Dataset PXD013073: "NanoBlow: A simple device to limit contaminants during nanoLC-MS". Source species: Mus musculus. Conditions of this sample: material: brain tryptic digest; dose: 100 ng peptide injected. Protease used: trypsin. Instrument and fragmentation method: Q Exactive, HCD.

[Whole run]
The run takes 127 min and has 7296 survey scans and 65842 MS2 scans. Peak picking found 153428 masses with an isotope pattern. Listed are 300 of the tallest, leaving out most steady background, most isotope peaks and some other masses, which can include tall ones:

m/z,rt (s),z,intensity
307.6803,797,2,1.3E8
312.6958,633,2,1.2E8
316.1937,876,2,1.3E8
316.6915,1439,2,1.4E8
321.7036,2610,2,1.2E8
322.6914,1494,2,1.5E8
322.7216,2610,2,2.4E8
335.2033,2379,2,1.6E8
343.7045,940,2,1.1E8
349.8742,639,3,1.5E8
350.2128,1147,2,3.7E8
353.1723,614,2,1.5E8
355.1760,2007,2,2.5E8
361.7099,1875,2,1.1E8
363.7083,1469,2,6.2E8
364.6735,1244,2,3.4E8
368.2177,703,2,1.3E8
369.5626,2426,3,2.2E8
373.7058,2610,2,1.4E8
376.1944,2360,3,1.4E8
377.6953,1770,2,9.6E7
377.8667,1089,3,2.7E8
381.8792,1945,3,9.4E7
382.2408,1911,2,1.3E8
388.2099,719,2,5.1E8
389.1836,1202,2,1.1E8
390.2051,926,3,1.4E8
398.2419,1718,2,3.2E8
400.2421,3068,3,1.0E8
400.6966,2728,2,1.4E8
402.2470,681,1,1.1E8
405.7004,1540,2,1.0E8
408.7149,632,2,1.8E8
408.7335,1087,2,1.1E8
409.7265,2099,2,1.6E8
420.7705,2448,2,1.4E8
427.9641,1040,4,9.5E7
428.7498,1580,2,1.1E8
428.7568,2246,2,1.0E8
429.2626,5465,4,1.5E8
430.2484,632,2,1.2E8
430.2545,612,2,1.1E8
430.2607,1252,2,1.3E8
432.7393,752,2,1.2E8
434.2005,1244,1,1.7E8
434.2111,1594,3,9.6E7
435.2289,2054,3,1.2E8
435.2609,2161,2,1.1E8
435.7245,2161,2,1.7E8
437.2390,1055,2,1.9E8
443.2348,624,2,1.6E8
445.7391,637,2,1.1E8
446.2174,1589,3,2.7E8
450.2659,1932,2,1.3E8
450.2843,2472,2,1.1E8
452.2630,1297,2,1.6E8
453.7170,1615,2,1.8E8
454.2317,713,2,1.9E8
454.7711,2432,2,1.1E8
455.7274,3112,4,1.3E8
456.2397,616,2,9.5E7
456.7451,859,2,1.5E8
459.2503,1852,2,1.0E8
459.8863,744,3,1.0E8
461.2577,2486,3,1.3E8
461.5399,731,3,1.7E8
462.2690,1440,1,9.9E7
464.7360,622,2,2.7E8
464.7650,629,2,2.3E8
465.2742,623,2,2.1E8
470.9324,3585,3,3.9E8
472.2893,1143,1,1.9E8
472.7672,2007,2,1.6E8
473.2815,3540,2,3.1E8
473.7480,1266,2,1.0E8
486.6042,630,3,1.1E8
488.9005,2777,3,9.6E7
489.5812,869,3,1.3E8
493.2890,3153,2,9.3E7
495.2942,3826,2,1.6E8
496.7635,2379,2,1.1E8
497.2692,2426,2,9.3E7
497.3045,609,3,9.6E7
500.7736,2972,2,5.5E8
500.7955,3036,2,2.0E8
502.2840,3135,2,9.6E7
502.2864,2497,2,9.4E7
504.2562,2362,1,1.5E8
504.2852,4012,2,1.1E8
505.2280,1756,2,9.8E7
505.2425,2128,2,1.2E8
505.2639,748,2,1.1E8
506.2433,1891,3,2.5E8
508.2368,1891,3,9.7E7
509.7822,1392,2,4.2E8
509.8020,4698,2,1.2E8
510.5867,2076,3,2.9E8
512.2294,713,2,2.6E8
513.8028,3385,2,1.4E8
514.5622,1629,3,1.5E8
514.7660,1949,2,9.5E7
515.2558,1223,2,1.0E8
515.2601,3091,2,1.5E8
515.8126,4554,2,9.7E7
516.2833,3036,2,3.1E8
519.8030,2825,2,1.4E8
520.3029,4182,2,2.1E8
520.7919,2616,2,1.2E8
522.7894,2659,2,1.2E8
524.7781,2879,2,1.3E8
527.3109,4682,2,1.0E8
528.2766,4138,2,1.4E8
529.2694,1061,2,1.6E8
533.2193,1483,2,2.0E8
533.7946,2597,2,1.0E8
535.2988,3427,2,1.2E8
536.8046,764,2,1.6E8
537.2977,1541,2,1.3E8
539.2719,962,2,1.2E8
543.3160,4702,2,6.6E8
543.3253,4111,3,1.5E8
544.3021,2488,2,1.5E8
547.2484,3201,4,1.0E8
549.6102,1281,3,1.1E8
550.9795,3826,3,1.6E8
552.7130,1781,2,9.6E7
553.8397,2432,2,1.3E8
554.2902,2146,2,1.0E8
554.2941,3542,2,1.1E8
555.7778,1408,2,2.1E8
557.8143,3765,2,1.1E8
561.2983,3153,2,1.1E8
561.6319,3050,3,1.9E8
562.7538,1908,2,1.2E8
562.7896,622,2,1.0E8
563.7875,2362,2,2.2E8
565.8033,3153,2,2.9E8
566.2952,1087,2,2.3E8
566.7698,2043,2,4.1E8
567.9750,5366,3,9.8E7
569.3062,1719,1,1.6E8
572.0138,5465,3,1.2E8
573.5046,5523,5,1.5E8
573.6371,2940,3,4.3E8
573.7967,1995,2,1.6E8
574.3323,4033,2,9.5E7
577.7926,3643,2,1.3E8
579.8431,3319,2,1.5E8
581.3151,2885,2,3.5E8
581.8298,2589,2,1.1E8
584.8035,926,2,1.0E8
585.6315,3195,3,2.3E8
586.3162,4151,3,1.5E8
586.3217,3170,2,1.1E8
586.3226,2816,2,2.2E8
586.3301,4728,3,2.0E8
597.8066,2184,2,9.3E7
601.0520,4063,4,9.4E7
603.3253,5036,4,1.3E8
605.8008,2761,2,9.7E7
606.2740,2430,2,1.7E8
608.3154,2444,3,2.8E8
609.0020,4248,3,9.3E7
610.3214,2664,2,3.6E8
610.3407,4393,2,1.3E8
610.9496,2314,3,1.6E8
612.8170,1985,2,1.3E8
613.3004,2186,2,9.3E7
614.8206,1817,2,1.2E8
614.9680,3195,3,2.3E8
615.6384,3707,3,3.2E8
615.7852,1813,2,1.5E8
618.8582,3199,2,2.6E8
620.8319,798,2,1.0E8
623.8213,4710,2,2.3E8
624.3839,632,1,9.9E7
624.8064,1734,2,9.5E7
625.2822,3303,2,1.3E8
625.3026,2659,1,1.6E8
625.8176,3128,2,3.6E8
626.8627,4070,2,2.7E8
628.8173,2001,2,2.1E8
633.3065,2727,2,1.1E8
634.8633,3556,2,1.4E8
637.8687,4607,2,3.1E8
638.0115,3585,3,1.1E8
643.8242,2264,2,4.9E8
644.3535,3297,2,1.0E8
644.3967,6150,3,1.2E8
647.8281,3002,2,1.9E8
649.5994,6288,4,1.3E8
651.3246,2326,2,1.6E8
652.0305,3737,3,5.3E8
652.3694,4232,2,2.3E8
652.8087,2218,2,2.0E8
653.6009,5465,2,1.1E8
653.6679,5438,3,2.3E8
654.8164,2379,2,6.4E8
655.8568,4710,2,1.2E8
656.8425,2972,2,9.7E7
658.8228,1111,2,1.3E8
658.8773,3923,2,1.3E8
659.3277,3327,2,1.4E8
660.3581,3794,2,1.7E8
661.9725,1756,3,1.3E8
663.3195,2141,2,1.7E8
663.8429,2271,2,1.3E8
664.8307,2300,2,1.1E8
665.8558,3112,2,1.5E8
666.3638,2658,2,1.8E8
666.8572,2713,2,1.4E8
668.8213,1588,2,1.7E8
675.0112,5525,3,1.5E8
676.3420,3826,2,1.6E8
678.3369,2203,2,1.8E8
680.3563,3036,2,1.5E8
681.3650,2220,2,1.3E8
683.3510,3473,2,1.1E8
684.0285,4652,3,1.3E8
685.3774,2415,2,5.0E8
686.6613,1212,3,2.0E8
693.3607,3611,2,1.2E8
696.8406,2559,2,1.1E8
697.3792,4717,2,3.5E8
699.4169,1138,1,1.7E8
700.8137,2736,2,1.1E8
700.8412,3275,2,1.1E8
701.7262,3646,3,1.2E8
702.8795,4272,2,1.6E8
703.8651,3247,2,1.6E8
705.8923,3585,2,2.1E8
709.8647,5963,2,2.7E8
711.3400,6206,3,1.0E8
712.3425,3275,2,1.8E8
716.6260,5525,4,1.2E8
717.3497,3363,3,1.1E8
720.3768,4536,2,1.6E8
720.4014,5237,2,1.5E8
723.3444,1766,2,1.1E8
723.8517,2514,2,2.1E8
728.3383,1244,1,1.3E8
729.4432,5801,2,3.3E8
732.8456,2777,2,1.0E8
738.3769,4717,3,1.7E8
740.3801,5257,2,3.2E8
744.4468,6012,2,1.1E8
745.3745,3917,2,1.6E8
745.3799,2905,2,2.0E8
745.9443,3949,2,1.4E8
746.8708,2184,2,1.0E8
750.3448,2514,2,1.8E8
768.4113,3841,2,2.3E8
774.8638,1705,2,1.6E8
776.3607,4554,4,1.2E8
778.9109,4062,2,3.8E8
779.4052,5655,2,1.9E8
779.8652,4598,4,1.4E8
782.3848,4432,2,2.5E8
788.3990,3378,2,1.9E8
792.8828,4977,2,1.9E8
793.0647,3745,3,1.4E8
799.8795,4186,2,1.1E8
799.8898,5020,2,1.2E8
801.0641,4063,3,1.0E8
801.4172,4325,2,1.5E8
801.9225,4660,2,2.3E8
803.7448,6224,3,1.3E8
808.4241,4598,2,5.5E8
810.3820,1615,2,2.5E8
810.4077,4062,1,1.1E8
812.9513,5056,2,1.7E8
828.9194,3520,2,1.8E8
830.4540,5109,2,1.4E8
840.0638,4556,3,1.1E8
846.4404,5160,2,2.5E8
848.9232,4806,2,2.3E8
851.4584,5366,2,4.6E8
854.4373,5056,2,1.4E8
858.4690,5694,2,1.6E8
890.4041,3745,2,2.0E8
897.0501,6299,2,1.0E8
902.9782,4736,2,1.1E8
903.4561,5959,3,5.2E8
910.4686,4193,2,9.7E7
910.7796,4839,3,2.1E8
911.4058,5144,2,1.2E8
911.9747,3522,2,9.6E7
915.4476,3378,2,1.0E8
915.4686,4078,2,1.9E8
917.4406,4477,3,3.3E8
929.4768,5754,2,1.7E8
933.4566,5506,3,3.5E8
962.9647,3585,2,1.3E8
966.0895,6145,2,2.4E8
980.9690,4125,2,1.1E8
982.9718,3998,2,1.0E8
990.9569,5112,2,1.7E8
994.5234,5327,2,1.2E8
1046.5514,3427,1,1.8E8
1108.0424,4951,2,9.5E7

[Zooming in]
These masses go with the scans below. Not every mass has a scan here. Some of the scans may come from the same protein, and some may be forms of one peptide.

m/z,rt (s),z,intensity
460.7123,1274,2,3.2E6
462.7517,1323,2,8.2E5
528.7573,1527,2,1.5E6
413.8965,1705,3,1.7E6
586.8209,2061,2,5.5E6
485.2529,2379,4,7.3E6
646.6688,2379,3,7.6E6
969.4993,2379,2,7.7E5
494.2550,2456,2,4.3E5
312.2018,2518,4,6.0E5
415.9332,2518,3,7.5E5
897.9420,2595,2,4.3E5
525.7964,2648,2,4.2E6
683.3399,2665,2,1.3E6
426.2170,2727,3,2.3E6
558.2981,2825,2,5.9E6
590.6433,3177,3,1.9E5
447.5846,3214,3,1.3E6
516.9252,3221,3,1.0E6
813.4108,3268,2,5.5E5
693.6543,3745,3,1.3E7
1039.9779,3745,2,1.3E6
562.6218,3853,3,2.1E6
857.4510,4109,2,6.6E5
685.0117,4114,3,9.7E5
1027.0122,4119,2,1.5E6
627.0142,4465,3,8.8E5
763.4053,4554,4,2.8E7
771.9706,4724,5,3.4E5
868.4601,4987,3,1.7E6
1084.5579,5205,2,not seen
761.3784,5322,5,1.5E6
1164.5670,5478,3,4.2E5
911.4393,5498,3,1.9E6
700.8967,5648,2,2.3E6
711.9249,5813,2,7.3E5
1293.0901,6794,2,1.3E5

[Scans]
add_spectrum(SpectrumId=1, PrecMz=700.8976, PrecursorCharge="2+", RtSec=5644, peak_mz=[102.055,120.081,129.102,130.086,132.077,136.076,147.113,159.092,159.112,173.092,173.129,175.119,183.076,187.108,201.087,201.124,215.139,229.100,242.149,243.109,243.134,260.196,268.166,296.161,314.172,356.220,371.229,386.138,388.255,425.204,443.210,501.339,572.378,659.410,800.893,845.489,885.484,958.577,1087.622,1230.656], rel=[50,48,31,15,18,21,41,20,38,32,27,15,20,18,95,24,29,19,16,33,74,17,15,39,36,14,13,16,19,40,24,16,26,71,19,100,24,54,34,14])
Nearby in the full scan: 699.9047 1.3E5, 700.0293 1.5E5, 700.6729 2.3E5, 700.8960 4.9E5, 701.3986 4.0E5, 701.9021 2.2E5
Sequences that fit:
  EALELWSALQLK (confidence 99%)
Source protein: Ketosamine-3-kinase (Fn3krp, Q8K274)
Peak assignments:
- y1, 147.11
- y2, 260.20
- y3, 388.26
- y4, 501.34
- y5, 572.38
- y6, 659.41
- y7, 845.49
- y8, 958.58
- y9, 1087.62
- b2, 201.09
- b3, 314.17
- b4, 443.21
- y1-H2O, 129.10
- y1-NH3, 130.09
- y3-NH3, 371.23
- b2-H2O, 183.08
- b3-H2O, 296.16
- b4-H2O, 425.20
- a1, 102.06
- a2, 173.09
- int. LE-CO, 215.14
- int. LQ, 242.15
- int. LE, 243.13
- int. LEL, 356.22
- imm W, 159.09

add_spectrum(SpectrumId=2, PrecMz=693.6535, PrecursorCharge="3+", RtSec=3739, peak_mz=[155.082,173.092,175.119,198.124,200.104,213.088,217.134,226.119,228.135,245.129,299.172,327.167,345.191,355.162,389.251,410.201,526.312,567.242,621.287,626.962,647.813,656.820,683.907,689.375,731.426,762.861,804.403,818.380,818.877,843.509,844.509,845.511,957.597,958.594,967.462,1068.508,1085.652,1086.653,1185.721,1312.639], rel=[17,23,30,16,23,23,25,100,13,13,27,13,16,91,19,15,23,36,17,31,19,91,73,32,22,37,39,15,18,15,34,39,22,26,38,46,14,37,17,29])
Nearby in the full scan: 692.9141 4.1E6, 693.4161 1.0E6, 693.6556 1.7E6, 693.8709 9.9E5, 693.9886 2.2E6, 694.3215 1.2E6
Sequences that fit:
  EAPQEPDPFTYDYHTLR (confidence 99%)
Source protein: Phospholemman (Fxyd1, Q9Z239)
Peak assignments:
- y1, 175.12
- y3, 389.25
- y4, 526.31
- y5, 689.38
- y5(2+), 345.19
- y6, 804.40
- y7, 967.46
- y8, 1068.51
- y10, 1312.64
- y10(2+), 656.82
- y12(2+), 762.86
- y15(3+), 626.96
- y10-H2O(2+), 647.81
- y13-H2O(2+), 818.38
- y13-NH3(2+), 818.88
- a2, 173.09
- int. PQE, 355.16
- int. PQEPD, 567.24

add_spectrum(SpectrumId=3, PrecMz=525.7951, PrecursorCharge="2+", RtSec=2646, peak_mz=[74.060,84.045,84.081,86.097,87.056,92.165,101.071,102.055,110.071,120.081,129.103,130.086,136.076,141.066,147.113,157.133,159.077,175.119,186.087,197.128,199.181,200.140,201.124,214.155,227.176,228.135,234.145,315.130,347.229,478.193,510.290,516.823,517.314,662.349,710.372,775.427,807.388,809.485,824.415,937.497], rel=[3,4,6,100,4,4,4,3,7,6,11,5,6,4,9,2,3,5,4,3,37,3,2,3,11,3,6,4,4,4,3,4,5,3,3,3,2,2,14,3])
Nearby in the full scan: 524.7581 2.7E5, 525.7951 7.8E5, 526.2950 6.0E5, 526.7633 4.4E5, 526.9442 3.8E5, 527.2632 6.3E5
Sequences that fit:
  LLNAEYISK (confidence 99%)
Source protein: Actin-binding LIM protein 2 (Ablim2, Q8BL65)
Peak assignments:
- y1, 147.11
- y2, 234.15
- y3, 347.23
- y4, 510.29
- y6, 710.37
- y7, 824.42
- y8, 937.50
- b2, 227.18
- y1-H2O, 129.10
- y1-NH3, 130.09
- y7-NH3, 807.39
- a2, 199.18
- int. NA, 186.09
- int. LN-CO, 200.14
- int. IS, 201.12
- int. LN, 228.14
- int. NAE, 315.13
- int. NAEY, 478.19
- imm E-H2O, 84.05
- imm K-NH3, 84.08
- imm L/I, 86.10
- imm N, 87.06
- imm E, 102.06
- imm Y, 136.08

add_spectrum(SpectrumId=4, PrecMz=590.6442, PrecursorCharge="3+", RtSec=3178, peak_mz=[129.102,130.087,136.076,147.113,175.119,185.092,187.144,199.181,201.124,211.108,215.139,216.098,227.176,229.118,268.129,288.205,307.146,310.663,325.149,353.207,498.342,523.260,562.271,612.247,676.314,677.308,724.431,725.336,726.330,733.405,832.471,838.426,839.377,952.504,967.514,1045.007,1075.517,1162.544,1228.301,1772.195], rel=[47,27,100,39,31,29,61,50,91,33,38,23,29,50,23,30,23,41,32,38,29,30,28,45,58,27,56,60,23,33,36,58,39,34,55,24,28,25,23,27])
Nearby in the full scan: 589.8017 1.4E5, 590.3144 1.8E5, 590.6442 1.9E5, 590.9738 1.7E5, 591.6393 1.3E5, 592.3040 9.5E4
Sequences that fit:
  TGHINPLVVYGGPC(+57.02)TGK (confidence 99%)
Source protein: NACHT and WD repeat domain-containing protein 2 (Nwd2, Q6P5U7)
Peak assignments:
- y1, 147.11
- y5, 562.27
- y7, 676.31
- y8, 839.38
- b5, 523.26
- b6(2+), 310.66
- b7, 733.41
- b8, 832.47
- y1-H2O, 129.10
- y1-NH3, 130.09
- imm Y, 136.08

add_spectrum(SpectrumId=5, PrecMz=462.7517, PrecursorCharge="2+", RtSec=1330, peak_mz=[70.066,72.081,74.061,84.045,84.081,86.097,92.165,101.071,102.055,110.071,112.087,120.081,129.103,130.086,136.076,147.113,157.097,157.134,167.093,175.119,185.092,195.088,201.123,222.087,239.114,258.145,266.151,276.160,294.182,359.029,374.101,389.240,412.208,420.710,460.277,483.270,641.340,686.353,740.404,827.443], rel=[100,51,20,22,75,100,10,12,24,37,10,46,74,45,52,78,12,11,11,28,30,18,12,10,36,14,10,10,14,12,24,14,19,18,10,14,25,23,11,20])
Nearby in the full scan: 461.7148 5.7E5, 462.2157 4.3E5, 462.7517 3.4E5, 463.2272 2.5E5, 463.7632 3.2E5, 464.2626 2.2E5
Sequences that fit:
  PSVSAPNPR (confidence 85%)
  anything else (confidence 15%)
Source protein: Valine--tRNA ligase (Vars1, Q9Z1Q9)
Peak assignments:
- y1, 175.12
- y4, 483.27
- y6, 641.34
- y7, 740.40
- y8, 827.44
- b2, 185.09
- b3-H2O, 266.15
- a2, 157.10
- int. VSA, 258.15
- imm P, 70.07
- imm V, 72.08
- imm R-NH3, 112.09

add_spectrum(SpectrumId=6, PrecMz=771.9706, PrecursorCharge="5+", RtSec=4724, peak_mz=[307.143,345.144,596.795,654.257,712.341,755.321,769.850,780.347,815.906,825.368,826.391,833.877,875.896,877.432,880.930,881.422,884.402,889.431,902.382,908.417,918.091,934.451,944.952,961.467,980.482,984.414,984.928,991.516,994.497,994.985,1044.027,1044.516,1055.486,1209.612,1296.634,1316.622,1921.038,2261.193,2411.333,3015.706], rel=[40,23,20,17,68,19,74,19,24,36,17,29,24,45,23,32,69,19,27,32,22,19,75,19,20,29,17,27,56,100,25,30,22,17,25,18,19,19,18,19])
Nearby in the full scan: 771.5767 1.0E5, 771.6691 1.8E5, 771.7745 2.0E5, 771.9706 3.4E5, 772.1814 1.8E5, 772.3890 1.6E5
Sequences that fit:
  AVEHVDEGAFQLPHVMQVVTQDGAGTSHTTYLQC(+57.02)K picked at isotope +2 (confidence 85%)
  anything else (confidence 15%)
Source protein: RasGAP-activating-like protein 1 (Rasal1, Q9Z268)
Peak assignments:
- y2, 307.14
- y13(2+), 712.34
- y14(2+), 769.85
- y15(2+), 833.88
- y16(2+), 884.40
- b7, 780.35
- b9, 908.42
- b10, 1055.49
- b12, 1296.63
- b16(2+), 880.93
- b17(2+), 944.95
- b18(2+), 994.50
- b19(2+), 1044.03
- y15-NH3(2+), 825.37
- y16-NH3(2+), 875.90
- int. TQD, 345.14

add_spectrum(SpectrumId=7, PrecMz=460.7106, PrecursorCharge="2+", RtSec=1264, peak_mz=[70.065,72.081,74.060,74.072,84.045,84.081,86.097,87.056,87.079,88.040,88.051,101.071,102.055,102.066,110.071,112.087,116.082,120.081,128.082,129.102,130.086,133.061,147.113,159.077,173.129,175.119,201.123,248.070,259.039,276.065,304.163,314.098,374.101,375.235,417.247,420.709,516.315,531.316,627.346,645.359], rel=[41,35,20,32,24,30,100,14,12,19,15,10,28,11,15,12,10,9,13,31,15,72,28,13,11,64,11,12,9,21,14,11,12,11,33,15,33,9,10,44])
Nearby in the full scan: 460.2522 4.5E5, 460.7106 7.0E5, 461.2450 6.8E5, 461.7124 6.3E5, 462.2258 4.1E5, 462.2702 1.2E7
Sequences that fit:
  DC(+57.02)EVIER (confidence 99%)
Source protein: Dynamin-1-like protein (Dnm1l, Q8K1M6)
Peak assignments:
- y1, 175.12
- y2, 304.16
- y3, 417.25
- y4, 516.32
- y5, 645.36
- b2, 276.07
- y5-H2O, 627.35
- a1, 88.04
- a2, 248.07
- imm V, 72.08
- imm E-H2O, 84.05
- imm L/I, 86.10
- imm E, 102.06
- imm R-NH3, 112.09

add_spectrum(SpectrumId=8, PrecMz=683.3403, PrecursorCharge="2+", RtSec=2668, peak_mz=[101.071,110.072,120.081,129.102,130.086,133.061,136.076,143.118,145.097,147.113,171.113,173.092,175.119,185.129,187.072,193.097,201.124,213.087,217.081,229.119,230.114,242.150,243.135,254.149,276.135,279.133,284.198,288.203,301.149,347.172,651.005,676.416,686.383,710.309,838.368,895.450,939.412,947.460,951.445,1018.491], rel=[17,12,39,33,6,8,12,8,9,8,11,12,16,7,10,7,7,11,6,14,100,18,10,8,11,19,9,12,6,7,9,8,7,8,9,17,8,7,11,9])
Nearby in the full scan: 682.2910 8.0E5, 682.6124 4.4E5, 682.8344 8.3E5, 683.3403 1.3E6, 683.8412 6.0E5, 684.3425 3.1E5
Sequences that fit:
  TAELLQDEYAGR (confidence 85%)
  anything else (confidence 15%)
Source protein: Protein misato homolog 1 (Msto1, Q2YDW2)
Peak assignments:
- y1, 175.12
- y6, 710.31
- y7, 838.37
- y8, 951.45
- b2, 173.09
- a2, 145.10
- imm Q, 101.07
- imm Y, 136.08

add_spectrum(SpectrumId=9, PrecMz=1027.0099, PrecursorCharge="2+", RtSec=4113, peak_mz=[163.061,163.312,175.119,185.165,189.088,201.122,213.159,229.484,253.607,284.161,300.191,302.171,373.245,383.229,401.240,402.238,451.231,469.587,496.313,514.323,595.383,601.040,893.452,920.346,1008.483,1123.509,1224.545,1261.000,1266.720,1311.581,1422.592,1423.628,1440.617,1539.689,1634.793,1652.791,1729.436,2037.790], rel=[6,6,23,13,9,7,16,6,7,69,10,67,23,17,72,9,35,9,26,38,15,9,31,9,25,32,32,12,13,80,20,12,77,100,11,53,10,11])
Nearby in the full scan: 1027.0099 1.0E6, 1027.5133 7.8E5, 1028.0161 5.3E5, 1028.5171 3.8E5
Sequences that fit:
  TSLVIVESTDDQSQVFER (confidence 99%)
Source protein: Ankyrin-2 (Ank2, Q8C8R3)
Peak assignments:
- y1, 175.12
- y3, 451.23
- y7, 893.45
- y8, 1008.48
- y9, 1123.51
- y10, 1224.55
- y11, 1311.58
- y12, 1440.62
- y13, 1539.69
- y14, 1652.79
- b2, 189.09
- b3, 302.17
- b4, 401.24
- b5, 514.32
- y12-H2O, 1422.59
- y14-H2O, 1634.79
- b3-H2O, 284.16
- b4-H2O, 383.23
- b5-H2O, 496.31
- b6-H2O, 595.38
- a4, 373.25
- int. LV-CO, 185.17
- int. SL, 201.12
- int. LV, 213.16
- int. SLV, 300.19

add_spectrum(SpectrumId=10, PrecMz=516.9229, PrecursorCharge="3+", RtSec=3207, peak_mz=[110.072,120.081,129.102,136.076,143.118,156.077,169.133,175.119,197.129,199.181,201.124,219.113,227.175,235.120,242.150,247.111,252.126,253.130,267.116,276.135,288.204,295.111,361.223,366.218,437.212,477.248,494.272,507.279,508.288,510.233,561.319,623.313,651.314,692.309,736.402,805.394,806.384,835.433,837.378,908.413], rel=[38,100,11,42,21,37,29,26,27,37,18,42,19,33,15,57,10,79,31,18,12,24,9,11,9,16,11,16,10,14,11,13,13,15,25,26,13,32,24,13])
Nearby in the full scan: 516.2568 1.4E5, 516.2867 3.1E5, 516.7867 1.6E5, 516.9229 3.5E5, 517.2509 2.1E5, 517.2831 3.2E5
Sequences that fit:
  AVEHVDEGAFQLPH (confidence 99%)
Source protein: RasGAP-activating-like protein 1 (Rasal1, Q9Z268)
Peak assignments:
- y1, 156.08
- y2, 253.13
- y3, 366.22
- y4, 494.27
- b4, 437.21
- b4(2+), 219.11
- b6, 651.31
- b8, 837.38
- b9, 908.41
- y2-H2O, 235.12
- y4-NH3, 477.25
- a2, 143.12
- a6, 623.31
- int. QL, 242.15
- int. FQ, 276.14
- imm H, 110.07
- imm F, 120.08

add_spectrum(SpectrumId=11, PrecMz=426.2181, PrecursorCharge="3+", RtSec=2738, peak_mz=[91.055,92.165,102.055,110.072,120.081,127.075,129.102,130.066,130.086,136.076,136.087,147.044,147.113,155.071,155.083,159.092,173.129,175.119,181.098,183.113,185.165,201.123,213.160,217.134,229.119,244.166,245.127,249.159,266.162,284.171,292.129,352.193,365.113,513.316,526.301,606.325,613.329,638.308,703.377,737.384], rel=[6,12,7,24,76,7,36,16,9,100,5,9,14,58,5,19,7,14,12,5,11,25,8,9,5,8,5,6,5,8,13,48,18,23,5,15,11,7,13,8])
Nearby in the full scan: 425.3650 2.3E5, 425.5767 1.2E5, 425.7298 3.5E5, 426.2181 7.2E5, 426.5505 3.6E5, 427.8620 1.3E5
Sequences that fit:
  YQVSWSLEHK (confidence 99%)
Source protein: Translocon-associated protein subunit delta (Ssr4, Q62186)
Peak assignments:
- y1, 147.11
- y2, 284.17
- y4, 526.30
- y5, 613.33
- b2, 292.13
- y1-H2O, 129.10
- y1-NH3, 130.09
- y2-H2O, 266.16
- imm E, 102.06
- imm H, 110.07
- imm Y, 136.08
- imm W, 159.09

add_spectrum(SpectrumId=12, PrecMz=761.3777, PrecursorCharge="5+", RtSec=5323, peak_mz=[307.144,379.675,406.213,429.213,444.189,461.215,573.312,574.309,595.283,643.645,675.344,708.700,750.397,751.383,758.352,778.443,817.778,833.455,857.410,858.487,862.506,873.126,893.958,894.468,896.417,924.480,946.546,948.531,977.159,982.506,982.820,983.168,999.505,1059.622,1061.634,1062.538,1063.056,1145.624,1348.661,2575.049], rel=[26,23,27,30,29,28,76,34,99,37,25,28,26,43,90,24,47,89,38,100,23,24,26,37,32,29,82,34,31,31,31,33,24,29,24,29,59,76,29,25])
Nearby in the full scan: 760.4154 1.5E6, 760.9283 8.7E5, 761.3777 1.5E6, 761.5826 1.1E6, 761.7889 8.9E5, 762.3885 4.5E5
Sequences that fit:
  HTLDQYVESDYTLLYLHHGLTSDNKPSLSWLR picked at isotope +1 (confidence 30%)
  HTLDQYVESDYTLLYLHHGLTSDN(+0.98)KPSLSWLR (confidence 15%)
  anything else (confidence 55%)
Source protein: Rho GTPase-activating protein 1 (Arhgap1, Q5FWK3), if the peptide is right
Peak assignments (first sequence):
- y7, 858.49
- y16(2+), 924.48
- y18(2+), 1062.54
- y18(3+), 708.70
- y21(3+), 817.78
- y25(3+), 982.51
- b5, 595.28
- b6, 758.35
- b6(2+), 379.68
- b7, 857.41
- b7(2+), 429.21
- y13-NH3(2+), 750.40

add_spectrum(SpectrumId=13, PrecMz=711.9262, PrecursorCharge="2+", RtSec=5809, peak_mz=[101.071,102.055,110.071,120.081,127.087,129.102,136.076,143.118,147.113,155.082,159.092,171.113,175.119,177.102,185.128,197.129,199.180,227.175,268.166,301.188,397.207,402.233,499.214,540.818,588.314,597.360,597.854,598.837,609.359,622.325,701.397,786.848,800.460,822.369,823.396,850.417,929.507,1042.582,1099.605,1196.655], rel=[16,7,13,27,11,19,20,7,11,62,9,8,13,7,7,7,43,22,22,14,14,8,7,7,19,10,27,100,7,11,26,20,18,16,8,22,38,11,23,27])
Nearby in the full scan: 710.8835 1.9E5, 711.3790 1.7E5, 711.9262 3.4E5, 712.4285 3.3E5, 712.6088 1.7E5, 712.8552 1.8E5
Sequences that fit:
  LLPGIEVLWTGPK (confidence 99%)
Source protein: Protein O-GlcNAcase (Oga, Q9EQQ9)
Peak assignments:
- y1, 147.11
- y3, 301.19
- y4, 402.23
- y5, 588.31
- y6, 701.40
- y7, 800.46
- y8, 929.51
- y9, 1042.58
- y10, 1099.61
- y11, 1196.66
- y11(2+), 598.84
- b2, 227.18
- y1-H2O, 129.10
- a2, 199.18
- int. PG-CO, 127.09
- int. GI-CO, 143.12
- int. PG, 155.08
- int. GI, 171.11
- int. LPG, 268.17
- int. PGIE, 397.21
- int. PGIEVL, 609.36
- imm E, 102.06
- imm W, 159.09

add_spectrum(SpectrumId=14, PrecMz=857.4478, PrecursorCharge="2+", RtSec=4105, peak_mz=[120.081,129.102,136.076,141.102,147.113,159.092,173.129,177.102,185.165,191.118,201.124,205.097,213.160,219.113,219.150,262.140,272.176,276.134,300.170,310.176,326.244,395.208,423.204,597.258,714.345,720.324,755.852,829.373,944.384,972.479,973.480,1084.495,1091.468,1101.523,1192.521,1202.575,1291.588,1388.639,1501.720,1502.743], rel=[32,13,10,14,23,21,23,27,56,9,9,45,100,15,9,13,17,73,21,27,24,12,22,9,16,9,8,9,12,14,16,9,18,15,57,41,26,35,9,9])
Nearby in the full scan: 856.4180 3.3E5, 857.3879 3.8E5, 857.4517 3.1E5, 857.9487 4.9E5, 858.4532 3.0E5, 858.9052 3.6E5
Sequences that fit:
  VIIWTENGQSYIYK (confidence 99%)
Source protein: WD repeat-containing protein 7 (Wdr7, Q920I9)
Peak assignments:
- y1, 147.11
- y2, 310.18
- y8, 972.48
- y9, 1101.52
- y10, 1202.58
- y11, 1388.64
- y12, 1501.72
- b2, 213.16
- b3, 326.24
- y1-H2O, 129.10
- y9-NH3, 1084.50
- a2, 185.17
- int. IW-CO, 272.18
- int. IW, 300.17
- imm Y, 136.08
- imm W, 159.09
- y8 isotope, 973.48
Probable second peptide in the scan: GFAFVTFDDHDTVDK (2+, m/z 857.39): b2 205.10, y2 262.14, b3 276.13, b4 423.20, y6 714.35, y7 829.37, y9 1091.47, y10 1192.52, y11 1291.59

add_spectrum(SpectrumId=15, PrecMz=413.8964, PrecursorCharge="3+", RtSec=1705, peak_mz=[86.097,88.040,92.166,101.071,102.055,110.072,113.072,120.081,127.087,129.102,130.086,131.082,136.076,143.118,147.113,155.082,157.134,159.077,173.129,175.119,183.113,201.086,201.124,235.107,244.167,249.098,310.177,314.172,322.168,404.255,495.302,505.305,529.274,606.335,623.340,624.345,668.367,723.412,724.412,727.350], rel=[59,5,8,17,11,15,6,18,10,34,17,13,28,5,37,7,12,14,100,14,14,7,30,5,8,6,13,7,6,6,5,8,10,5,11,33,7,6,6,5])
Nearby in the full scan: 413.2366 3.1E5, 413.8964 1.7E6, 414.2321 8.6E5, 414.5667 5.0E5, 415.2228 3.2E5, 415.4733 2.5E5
Sequences that fit:
  VASSGLQSVVHR (confidence 60%)
  anything else (confidence 40%)
Source protein: Casein kinase I isoform delta (Csnk1d, Q9DC28), if the peptide is right
Peak assignments:
- y1, 175.12
- a2, 143.12
- imm L/I, 86.10
- imm Q, 101.07
- imm H, 110.07

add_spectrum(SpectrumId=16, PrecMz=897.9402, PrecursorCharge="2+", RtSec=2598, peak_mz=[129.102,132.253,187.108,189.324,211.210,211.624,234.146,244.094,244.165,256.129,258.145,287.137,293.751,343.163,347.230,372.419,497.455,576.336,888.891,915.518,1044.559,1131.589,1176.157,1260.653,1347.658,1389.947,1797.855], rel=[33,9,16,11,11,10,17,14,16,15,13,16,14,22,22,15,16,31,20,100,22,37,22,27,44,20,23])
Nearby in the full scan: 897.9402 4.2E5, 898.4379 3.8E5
Sequences that fit:
  VSSSSSESEPELTQLSK (confidence 99%)
Source protein: Ankyrin-2 (Ank2, Q8C8R3)
Peak assignments:
- y2, 234.15
- y3, 347.23
- y5, 576.34
- y8, 915.52
- y9, 1044.56
- y10, 1131.59
- y12, 1347.66
- b2, 187.11
- y1-H2O, 129.10
- b3-H2O, 256.13
- b4-H2O, 343.16

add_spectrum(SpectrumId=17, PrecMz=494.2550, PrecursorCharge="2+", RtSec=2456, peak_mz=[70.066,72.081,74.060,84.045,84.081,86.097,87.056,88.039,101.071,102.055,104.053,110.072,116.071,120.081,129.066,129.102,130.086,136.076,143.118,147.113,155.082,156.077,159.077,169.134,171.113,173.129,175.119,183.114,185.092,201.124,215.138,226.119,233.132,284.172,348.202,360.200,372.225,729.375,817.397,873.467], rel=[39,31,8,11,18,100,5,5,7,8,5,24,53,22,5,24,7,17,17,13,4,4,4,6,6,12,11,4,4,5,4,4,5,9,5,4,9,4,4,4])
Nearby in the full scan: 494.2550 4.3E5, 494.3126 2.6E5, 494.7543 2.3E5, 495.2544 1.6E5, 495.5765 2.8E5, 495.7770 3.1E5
Sequences that fit:
  GIEAAWAGGR (confidence 90%)
Source protein: Methyltransferase HEMK2 (Hemk2, Q6SKR2)
Peak assignments:
- y1, 175.12
- y4, 360.20
- y8, 817.40
- b2, 171.11
- a2, 143.12
- imm E-H2O, 84.05
- imm L/I, 86.10
- imm E, 102.06

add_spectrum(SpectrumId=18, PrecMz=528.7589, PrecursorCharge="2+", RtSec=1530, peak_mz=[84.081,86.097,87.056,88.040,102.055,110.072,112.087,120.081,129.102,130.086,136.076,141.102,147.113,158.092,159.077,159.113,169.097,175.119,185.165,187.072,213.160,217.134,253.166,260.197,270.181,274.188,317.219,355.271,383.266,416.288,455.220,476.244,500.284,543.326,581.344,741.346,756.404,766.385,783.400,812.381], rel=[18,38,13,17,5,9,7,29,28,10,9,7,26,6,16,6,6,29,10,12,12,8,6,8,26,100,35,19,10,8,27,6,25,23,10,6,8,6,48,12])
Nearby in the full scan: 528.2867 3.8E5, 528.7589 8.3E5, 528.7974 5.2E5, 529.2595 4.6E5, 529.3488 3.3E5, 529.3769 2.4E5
Sequences that fit:
  FPASNTYEK (confidence 99%)
Source protein: Syntaphilin (Snph, Q80U23)
Peak assignments:
- y1, 147.11
- y6, 741.35
- y7, 812.38
- y8(2+), 455.22
- y1-H2O, 129.10
- y1-NH3, 130.09
- a2, 217.13
- imm K-NH3, 84.08
- imm N, 87.06
- imm E, 102.06
- imm F, 120.08
- imm Y, 136.08

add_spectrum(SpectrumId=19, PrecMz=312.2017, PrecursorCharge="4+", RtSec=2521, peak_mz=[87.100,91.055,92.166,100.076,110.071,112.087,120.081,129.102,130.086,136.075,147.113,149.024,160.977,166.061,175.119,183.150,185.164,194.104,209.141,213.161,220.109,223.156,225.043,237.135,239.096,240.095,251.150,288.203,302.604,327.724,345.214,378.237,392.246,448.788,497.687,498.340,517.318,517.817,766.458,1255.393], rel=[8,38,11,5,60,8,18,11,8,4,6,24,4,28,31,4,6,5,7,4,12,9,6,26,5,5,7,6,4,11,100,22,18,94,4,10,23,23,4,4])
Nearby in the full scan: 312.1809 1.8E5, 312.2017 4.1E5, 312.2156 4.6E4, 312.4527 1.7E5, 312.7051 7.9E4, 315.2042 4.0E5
Sequences that fit:
  LVHIERPILR (confidence 99%)
Source protein: Aspartyl aminopeptidase (Dnpep, Q9Z2W0)
Peak assignments:
- y1, 175.12
- y2, 288.20
- y4, 498.34
- y5(2+), 327.72
- y6(2+), 392.25
- y7(2+), 448.79
- y8(2+), 517.32
- y8(3+), 345.21
- y9(3+), 378.24
- b2, 213.16
- y6-NH3, 766.46
- a2, 185.16
- int. VH-CO, 209.14
- int. HI-CO, 223.16
- int. VH, 237.14
- int. HI, 251.15
- imm H, 110.07
- imm R-NH3, 112.09
- y8(2+) isotope, 517.82

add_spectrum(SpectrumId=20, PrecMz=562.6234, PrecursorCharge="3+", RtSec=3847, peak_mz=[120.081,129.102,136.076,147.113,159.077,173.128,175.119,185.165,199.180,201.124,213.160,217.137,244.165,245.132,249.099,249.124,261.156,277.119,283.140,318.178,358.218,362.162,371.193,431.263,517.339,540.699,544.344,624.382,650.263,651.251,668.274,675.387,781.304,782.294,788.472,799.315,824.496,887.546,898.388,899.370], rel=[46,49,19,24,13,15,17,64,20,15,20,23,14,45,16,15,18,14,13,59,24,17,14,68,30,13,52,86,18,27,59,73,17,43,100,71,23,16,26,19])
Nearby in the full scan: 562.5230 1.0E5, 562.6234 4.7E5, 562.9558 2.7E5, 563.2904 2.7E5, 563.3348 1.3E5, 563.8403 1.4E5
Sequences that fit:
  QHSNSNMVIMLIGNK (confidence 99%)
Source protein: Ras-related protein Rab-2A (Rab2a, P53994)
Peak assignments:
- y1, 147.11
- y2, 261.16
- y3, 318.18
- y4, 431.26
- y5, 544.34
- y6, 675.39
- y7, 788.47
- y8, 887.55
- b6, 668.27
- b7, 799.32
- b8, 898.39
- y1-H2O, 129.10
- b2-NH3, 249.10
- b6-H2O, 650.26
- b6-NH3, 651.25
- b7-H2O, 781.30
- b7-NH3, 782.29
- int. VI-CO, 185.17
- int. VI, 213.16
- int. IM-CO, 217.14
- int. IM, 245.13
- int. IML, 358.22

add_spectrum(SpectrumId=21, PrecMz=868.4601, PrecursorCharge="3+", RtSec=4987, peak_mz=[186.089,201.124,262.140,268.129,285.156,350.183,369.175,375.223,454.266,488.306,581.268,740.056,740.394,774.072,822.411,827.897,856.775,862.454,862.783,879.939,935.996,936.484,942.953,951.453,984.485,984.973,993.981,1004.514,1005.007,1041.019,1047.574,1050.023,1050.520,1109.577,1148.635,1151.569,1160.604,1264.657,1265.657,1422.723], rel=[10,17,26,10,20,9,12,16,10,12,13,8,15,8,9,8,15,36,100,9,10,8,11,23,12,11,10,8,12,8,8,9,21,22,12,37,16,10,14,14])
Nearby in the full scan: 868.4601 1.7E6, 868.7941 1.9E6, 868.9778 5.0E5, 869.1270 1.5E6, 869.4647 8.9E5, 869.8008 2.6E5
Sequences that fit:
  QGVTPLHLASQEGHTDMVTLLLDK (confidence 90%)
Source protein: Ankyrin-2 (Ank2, Q8C8R3)
Peak assignments:
- y2, 262.14
- y3, 375.22
- y4, 488.31
- y9, 1047.57
- y10, 1148.64
- y17(2+), 936.00
- y18(2+), 1004.51
- y20(2+), 1109.58
- b2, 186.09
- b3, 285.16
- b18(2+), 951.45
- y21-NH3(2+), 1151.57
- b3-NH3, 268.13
- b4-NH3, 369.18
- b16-NH3(2+), 827.90
- b18-NH3(2+), 942.95
- b20-NH3(2+), 1050.02
- p-H2O(3+), 862.45
- p-NH3(3+), 862.78
- int. VT, 201.12
- y18(2+) isotope, 1005.01
- b20-NH3(2+) isotope, 1050.52

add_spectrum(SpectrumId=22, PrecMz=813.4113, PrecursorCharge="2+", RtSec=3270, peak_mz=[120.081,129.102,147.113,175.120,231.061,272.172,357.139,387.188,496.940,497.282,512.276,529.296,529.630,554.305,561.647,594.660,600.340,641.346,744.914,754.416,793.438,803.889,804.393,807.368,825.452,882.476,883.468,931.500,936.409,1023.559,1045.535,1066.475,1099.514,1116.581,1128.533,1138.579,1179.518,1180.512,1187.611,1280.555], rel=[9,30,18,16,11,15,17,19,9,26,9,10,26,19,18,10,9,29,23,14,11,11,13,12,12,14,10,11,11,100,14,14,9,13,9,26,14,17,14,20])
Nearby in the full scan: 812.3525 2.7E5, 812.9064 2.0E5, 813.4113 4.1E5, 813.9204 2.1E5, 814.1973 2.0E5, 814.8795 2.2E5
Sequences that fit:
  ESTGLDPTALSPANPR (confidence 99%)
Source protein: Membrane-associated phosphatidylinositol transfer protein 3 (Pitpnm3, Q3UHE1)
Peak assignments:
- y1, 175.12
- y2, 272.17
- y5, 554.31
- y6, 641.35
- y7, 754.42
- y8, 825.45
- y10, 1023.56
- y10(2+), 512.28
- y11, 1138.58
- b4-H2O, 357.14
- p-H2O(2+), 804.39
- int. TGLD, 387.19

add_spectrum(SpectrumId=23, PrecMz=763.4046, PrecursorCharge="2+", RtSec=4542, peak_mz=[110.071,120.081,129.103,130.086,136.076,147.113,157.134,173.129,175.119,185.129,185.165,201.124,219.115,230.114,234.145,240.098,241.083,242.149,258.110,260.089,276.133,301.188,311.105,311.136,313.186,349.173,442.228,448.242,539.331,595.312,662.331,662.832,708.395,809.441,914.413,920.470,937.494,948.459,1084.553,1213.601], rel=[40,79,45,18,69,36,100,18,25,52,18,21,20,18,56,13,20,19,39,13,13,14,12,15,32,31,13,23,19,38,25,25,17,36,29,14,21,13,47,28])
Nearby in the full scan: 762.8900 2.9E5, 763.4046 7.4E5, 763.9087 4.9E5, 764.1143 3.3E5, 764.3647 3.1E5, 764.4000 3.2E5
Sequences that fit:
  AIQEFQTLFVDSK (confidence 99%)
Source protein: Acyl-coenzyme A thioesterase THEM4 (Them4, Q3UUI3)
Peak assignments:
- y1, 147.11
- y2, 234.15
- y3, 349.17
- y4, 448.24
- y5, 595.31
- y6, 708.40
- y7, 809.44
- y8, 937.49
- y9, 1084.55
- y10, 1213.60
- b2, 185.13
- b3, 313.19
- b4, 442.23
- y1-H2O, 129.10
- y1-NH3, 130.09
- y8-NH3, 920.47
- y11-H2O(2+), 662.33
- y11-NH3(2+), 662.83
- a2, 157.13
- int. QT, 230.11
- int. QE-H2O, 240.10
- int. IQ, 242.15
- int. QE, 258.11
- int. FQ, 276.13
- imm F, 120.08

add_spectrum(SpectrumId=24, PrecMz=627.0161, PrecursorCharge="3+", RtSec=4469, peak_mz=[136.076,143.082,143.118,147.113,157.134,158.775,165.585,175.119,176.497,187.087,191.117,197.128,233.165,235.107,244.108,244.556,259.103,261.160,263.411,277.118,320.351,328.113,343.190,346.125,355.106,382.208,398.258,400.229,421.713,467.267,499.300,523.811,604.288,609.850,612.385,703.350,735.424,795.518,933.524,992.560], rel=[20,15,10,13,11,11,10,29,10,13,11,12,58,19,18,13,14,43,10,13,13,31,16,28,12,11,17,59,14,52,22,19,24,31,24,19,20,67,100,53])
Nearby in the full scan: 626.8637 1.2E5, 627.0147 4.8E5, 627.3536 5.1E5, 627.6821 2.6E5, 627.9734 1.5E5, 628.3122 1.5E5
Sequences that fit:
  AAFSGNLTALPSHLVPAGR (confidence 90%)
Source protein: NACHT and WD repeat domain-containing protein 2 (Nwd2, Q6P5U7)
Peak assignments:
- y1, 175.12
- y4, 400.23
- y5, 499.30
- y6, 612.39
- y9, 933.52
- y9(2+), 467.27
- y10(2+), 523.81
- y12(2+), 609.85
- b2, 143.08
- int. SGN, 259.10

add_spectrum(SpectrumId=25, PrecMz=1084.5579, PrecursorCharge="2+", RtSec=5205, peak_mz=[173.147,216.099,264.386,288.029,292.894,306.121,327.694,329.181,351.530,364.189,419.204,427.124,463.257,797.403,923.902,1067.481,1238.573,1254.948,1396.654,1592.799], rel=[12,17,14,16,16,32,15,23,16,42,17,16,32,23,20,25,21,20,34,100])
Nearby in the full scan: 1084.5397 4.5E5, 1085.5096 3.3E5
Sequences that fit:
  TVYVLPVGDADAAVVATTSYR (confidence 90%)
Source protein: MAP6 domain-containing protein 1 (Map6d1, Q14BB9)
Peak assignments:
- y16, 1592.80
- b3, 364.19
- b4, 463.26

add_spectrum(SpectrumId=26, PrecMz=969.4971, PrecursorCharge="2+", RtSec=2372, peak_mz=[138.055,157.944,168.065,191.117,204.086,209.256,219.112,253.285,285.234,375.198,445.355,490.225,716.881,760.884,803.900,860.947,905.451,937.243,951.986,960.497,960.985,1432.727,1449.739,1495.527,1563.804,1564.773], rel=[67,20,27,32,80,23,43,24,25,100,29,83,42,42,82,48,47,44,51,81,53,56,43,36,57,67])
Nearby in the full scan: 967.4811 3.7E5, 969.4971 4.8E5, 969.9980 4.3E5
Sequences that fit:
  AFLSSPEHVNRPIN(+0.98)GNGK (confidence 90%)
Source protein: Glutathione S-transferase P 1 (Gstp1, P19157) (or a close relative)
Peak assignments:
- y4, 375.20
- y5, 490.23
- y13, 1432.73
- y15(2+), 803.90
- b2, 219.11
- b14, 1563.80
- a2, 191.12
- p-H2O(2+), 960.50
- p-NH3(2+), 960.99

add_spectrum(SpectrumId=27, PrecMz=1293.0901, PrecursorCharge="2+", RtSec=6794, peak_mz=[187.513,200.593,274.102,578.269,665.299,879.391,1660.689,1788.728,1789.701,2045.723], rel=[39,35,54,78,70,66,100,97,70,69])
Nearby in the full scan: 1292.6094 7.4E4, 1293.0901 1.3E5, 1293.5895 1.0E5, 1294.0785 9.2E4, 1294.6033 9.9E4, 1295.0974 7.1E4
Sequences that fit:
  ASDLPLSIEC(+57.02)FMNDIDVSGTMNR (confidence 60%)
  anything else (confidence 40%)
Source protein: Heat shock 70 kDa protein 4 (Hspa4, Q61316), if the peptide is right
Peak assignments:
- y5, 578.27
- y6, 665.30
- y8, 879.39
- y15, 1788.73
- b3, 274.10

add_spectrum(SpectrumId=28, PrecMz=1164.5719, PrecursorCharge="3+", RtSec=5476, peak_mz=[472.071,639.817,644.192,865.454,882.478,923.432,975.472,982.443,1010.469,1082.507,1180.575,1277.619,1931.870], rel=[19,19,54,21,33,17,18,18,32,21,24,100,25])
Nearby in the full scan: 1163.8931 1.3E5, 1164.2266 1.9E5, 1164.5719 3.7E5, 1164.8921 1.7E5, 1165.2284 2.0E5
Sequences that fit:
  GSSLSIHSLPSGPSSPFSTEEQPVASWAQSFER picked at isotope +2 (confidence 60%)
  anything else (confidence 40%)
Source protein: Regulator of G-protein signaling 14 (Rgs14, P97492), if the peptide is right
Peak assignments:
- y7, 923.43
- y8, 1010.47
- y10, 1180.58
- y11, 1277.62
- b9, 882.48

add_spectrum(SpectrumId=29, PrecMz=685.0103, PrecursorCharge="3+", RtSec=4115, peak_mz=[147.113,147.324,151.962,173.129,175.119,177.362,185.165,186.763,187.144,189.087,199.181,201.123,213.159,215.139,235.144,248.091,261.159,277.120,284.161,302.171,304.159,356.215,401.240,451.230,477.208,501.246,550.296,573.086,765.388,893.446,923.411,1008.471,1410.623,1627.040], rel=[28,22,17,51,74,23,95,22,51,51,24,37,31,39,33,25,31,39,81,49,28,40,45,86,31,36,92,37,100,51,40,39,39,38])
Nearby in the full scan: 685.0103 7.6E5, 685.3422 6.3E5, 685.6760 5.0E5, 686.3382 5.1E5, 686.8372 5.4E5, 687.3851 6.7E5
The same neutral mass as scan 9, at another charge and at about the same time. The peaks in common include scan 9's b2, b3, b4, y1, y3, y7 and y8.
Sequences that fit:
  TSLVIVESTDDQSQVFER (confidence 99%)
Source protein: Ankyrin-2 (Ank2, Q8C8R3)
Peak assignments:
- y1, 175.12
- y2, 304.16
- y3, 451.23
- y4, 550.30
- y6, 765.39
- y7, 893.45
- y8, 1008.47
- b2, 189.09
- b3, 302.17
- b4, 401.24
- b3-H2O, 284.16
- int. SL-CO, 173.13
- int. LV-CO, 185.17
- int. SL, 201.12
- int. LV, 213.16
- int. FE, 277.12

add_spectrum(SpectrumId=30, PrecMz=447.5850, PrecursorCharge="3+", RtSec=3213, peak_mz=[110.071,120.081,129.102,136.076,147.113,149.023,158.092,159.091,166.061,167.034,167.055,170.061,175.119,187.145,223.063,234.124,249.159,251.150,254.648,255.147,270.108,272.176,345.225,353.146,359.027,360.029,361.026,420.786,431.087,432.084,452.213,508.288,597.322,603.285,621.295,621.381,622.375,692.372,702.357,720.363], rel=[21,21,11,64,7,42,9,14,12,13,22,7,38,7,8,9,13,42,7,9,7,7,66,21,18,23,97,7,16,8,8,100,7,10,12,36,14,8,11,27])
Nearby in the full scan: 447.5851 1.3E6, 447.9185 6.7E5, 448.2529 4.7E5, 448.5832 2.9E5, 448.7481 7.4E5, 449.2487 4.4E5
Sequences that fit:
  LHPDGTVLYGLR (confidence 99%)
Source protein: Gamma-aminobutyric acid receptor subunit beta-1 (Gabrb1, P50571) (or a close relative)
Peak assignments:
- y1, 175.12
- y3, 345.23
- y4, 508.29
- y4(2+), 254.65
- b2, 251.15
- b6, 621.30
- b7, 720.36
- y1-NH3, 158.09
- b6-H2O, 603.29
- b7-H2O, 702.36
- a7, 692.37
- int. PDG, 270.11
- imm H, 110.07
- imm Y, 136.08

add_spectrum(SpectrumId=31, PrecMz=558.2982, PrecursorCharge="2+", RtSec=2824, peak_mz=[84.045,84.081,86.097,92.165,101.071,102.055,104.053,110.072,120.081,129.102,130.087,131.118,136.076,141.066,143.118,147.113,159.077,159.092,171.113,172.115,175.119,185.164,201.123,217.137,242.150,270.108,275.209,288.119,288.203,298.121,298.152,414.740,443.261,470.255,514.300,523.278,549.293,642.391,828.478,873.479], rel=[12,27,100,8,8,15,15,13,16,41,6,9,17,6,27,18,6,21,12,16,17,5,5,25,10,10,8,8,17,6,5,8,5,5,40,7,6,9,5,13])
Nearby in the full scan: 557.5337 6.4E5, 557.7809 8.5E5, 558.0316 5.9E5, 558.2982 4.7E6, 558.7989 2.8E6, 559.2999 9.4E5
Sequences that fit:
  ASEWKPEIR (confidence 99%)
Source protein: Neural cell adhesion molecule 1 (Ncam1, P13595)
Peak assignments:
- y1, 175.12
- y2, 288.20
- y4, 514.30
- y5, 642.39
- y6, 828.48
- y6(2+), 414.74
- b2, 159.08
- b3, 288.12
- y7-H2O(2+), 470.26
- b2-H2O, 141.07
- b3-H2O, 270.11
- p-H2O(2+), 549.29
- imm E-H2O, 84.05
- imm K-NH3, 84.08
- imm L/I, 86.10
- imm E, 102.06
- imm W, 159.09

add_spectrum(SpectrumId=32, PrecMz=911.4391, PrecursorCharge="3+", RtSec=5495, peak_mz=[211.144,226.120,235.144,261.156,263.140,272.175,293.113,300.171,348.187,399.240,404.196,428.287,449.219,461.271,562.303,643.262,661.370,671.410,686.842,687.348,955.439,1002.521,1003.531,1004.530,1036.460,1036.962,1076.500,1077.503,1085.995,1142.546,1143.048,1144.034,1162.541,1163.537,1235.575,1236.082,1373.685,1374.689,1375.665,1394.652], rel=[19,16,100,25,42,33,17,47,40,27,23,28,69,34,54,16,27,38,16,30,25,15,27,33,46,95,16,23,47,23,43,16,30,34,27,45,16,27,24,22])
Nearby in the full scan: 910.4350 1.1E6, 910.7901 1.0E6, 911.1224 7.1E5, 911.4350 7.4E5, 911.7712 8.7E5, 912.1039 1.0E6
Sequences that fit:
  YVWLVYEQEQPLSC(+57.02)DEPILSNK, carrying a sodium ion in place of a proton (+21.982 Da) at an undetermined site (confidence 40%)
  anything else (confidence 60%)
Source protein: Phosphatidylethanolamine-binding protein 1 (Pebp1, P70296), if the peptide is right
Peak assignments:
- y2, 261.16
- y3, 348.19
- y4, 461.27
- y6, 671.41
- y10, 1162.54
- y12(2+), 686.84
- y17(2+), 1036.46
- y18(2+), 1086.00
- y19(2+), 1142.55
- y20(2+), 1235.58
- b2, 263.14
- b3, 449.22
- b4, 562.30
- b5, 661.37
- a2, 235.14
- int. PL, 211.14
- int. QP, 226.12
- int. WL-CO, 272.18
- int. WL, 300.17
- int. VWL, 399.24
- y17(2+) isotope, 1036.96
- y19(2+) isotope, 1143.05
- y10 isotope, 1163.54
- y20(2+) isotope, 1236.08

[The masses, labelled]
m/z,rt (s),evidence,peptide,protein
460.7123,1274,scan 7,DC(+57.02)EVIER,Dnm1l
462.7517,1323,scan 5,PSVSAPNPR,Vars1
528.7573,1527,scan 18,FPASNTYEK,Snph
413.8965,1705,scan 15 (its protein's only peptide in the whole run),VASSGLQSVVHR (uncertain),"Csnk1d, if the peptide is right (rests on one peptide)"
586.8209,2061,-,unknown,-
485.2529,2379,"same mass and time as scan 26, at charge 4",AFLSSPEHVNRPIN(+0.98)GNGK,Gstp1 (or a close relative)
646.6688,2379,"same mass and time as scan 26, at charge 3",AFLSSPEHVNRPIN(+0.98)GNGK,Gstp1 (or a close relative)
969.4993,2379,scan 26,AFLSSPEHVNRPIN(+0.98)GNGK,Gstp1 (or a close relative)
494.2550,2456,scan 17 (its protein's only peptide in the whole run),GIEAAWAGGR,Hemk2 (rests on one peptide)
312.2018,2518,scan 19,LVHIERPILR,Dnpep
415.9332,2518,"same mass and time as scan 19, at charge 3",LVHIERPILR,Dnpep
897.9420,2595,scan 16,VSSSSSESEPELTQLSK,Ank2
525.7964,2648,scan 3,LLNAEYISK,Ablim2
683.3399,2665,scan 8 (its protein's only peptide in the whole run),TAELLQDEYAGR,Msto1 (rests on one peptide)
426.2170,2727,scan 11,YQVSWSLEHK,Ssr4
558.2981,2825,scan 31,ASEWKPEIR,Ncam1
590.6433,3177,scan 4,TGHINPLVVYGGPC(+57.02)TGK,Nwd2
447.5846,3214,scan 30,LHPDGTVLYGLR,Gabrb1 (or a close relative)
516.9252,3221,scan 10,AVEHVDEGAFQLPH,Rasal1
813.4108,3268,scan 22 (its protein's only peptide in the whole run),ESTGLDPTALSPANPR,Pitpnm3 (rests on one peptide)
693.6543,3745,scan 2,EAPQEPDPFTYDYHTLR,Fxyd1
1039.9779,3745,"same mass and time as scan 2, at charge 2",EAPQEPDPFTYDYHTLR,Fxyd1
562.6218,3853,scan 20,QHSNSNMVIMLIGNK,Rab2a
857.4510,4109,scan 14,VIIWTENGQSYIYK,Wdr7
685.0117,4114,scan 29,TSLVIVESTDDQSQVFER,Ank2
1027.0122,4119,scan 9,TSLVIVESTDDQSQVFER,Ank2
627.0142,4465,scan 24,AAFSGNLTALPSHLVPAGR,Nwd2
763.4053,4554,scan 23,AIQEFQTLFVDSK,Them4
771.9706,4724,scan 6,AVEHVDEGAFQLPHVMQVVTQDGAGTSHTTYLQC(+57.02)K picked at isotope +2,Rasal1
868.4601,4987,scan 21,QGVTPLHLASQEGHTDMVTLLLDK,Ank2
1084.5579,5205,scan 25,TVYVLPVGDADAAVVATTSYR,Map6d1
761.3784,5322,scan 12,HTLDQYVESDYTLLYLHHGLTSDNKPSLSWLR picked at isotope +1 (only a guess),"Arhgap1, if the peptide is right"
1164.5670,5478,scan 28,GSSLSIHSLPSGPSSPFSTEEQPVASWAQSFER picked at isotope +2 (uncertain),"Rgs14, if the peptide is right"
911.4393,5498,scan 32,"YVWLVYEQEQPLSC(+57.02)DEPILSNK plus a sodium ion in place of a proton (+21.982 Da), site not determined (only a guess)","Pebp1, if the peptide is right"
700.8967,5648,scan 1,EALELWSALQLK,Fn3krp
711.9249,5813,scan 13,LLPGIEVLWTGPK,Oga
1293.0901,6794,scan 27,ASDLPLSIEC(+57.02)FMNDIDVSGTMNR (uncertain),"Hspa4, if the peptide is right"

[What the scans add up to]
- Scans 4 and 24: 2 peptides of NACHT and WD repeat domain-containing protein 2 (Nwd2, Q6P5U7). These scans cover residues 21-39 and 406-422 of its 1742 residues.
- Scans 6 and 10: 2 peptides of RasGAP-activating-like protein 1 (Rasal1, Q9Z268). These scans cover residues 621-655 of its 799 residues.
- Scans 9, 16, 21 and 29: 3 peptides of Ankyrin-2 (Ank2, Q8C8R3). These scans cover residues 661-684, 2619-2635 and 3785-3802 of its 3898 residues.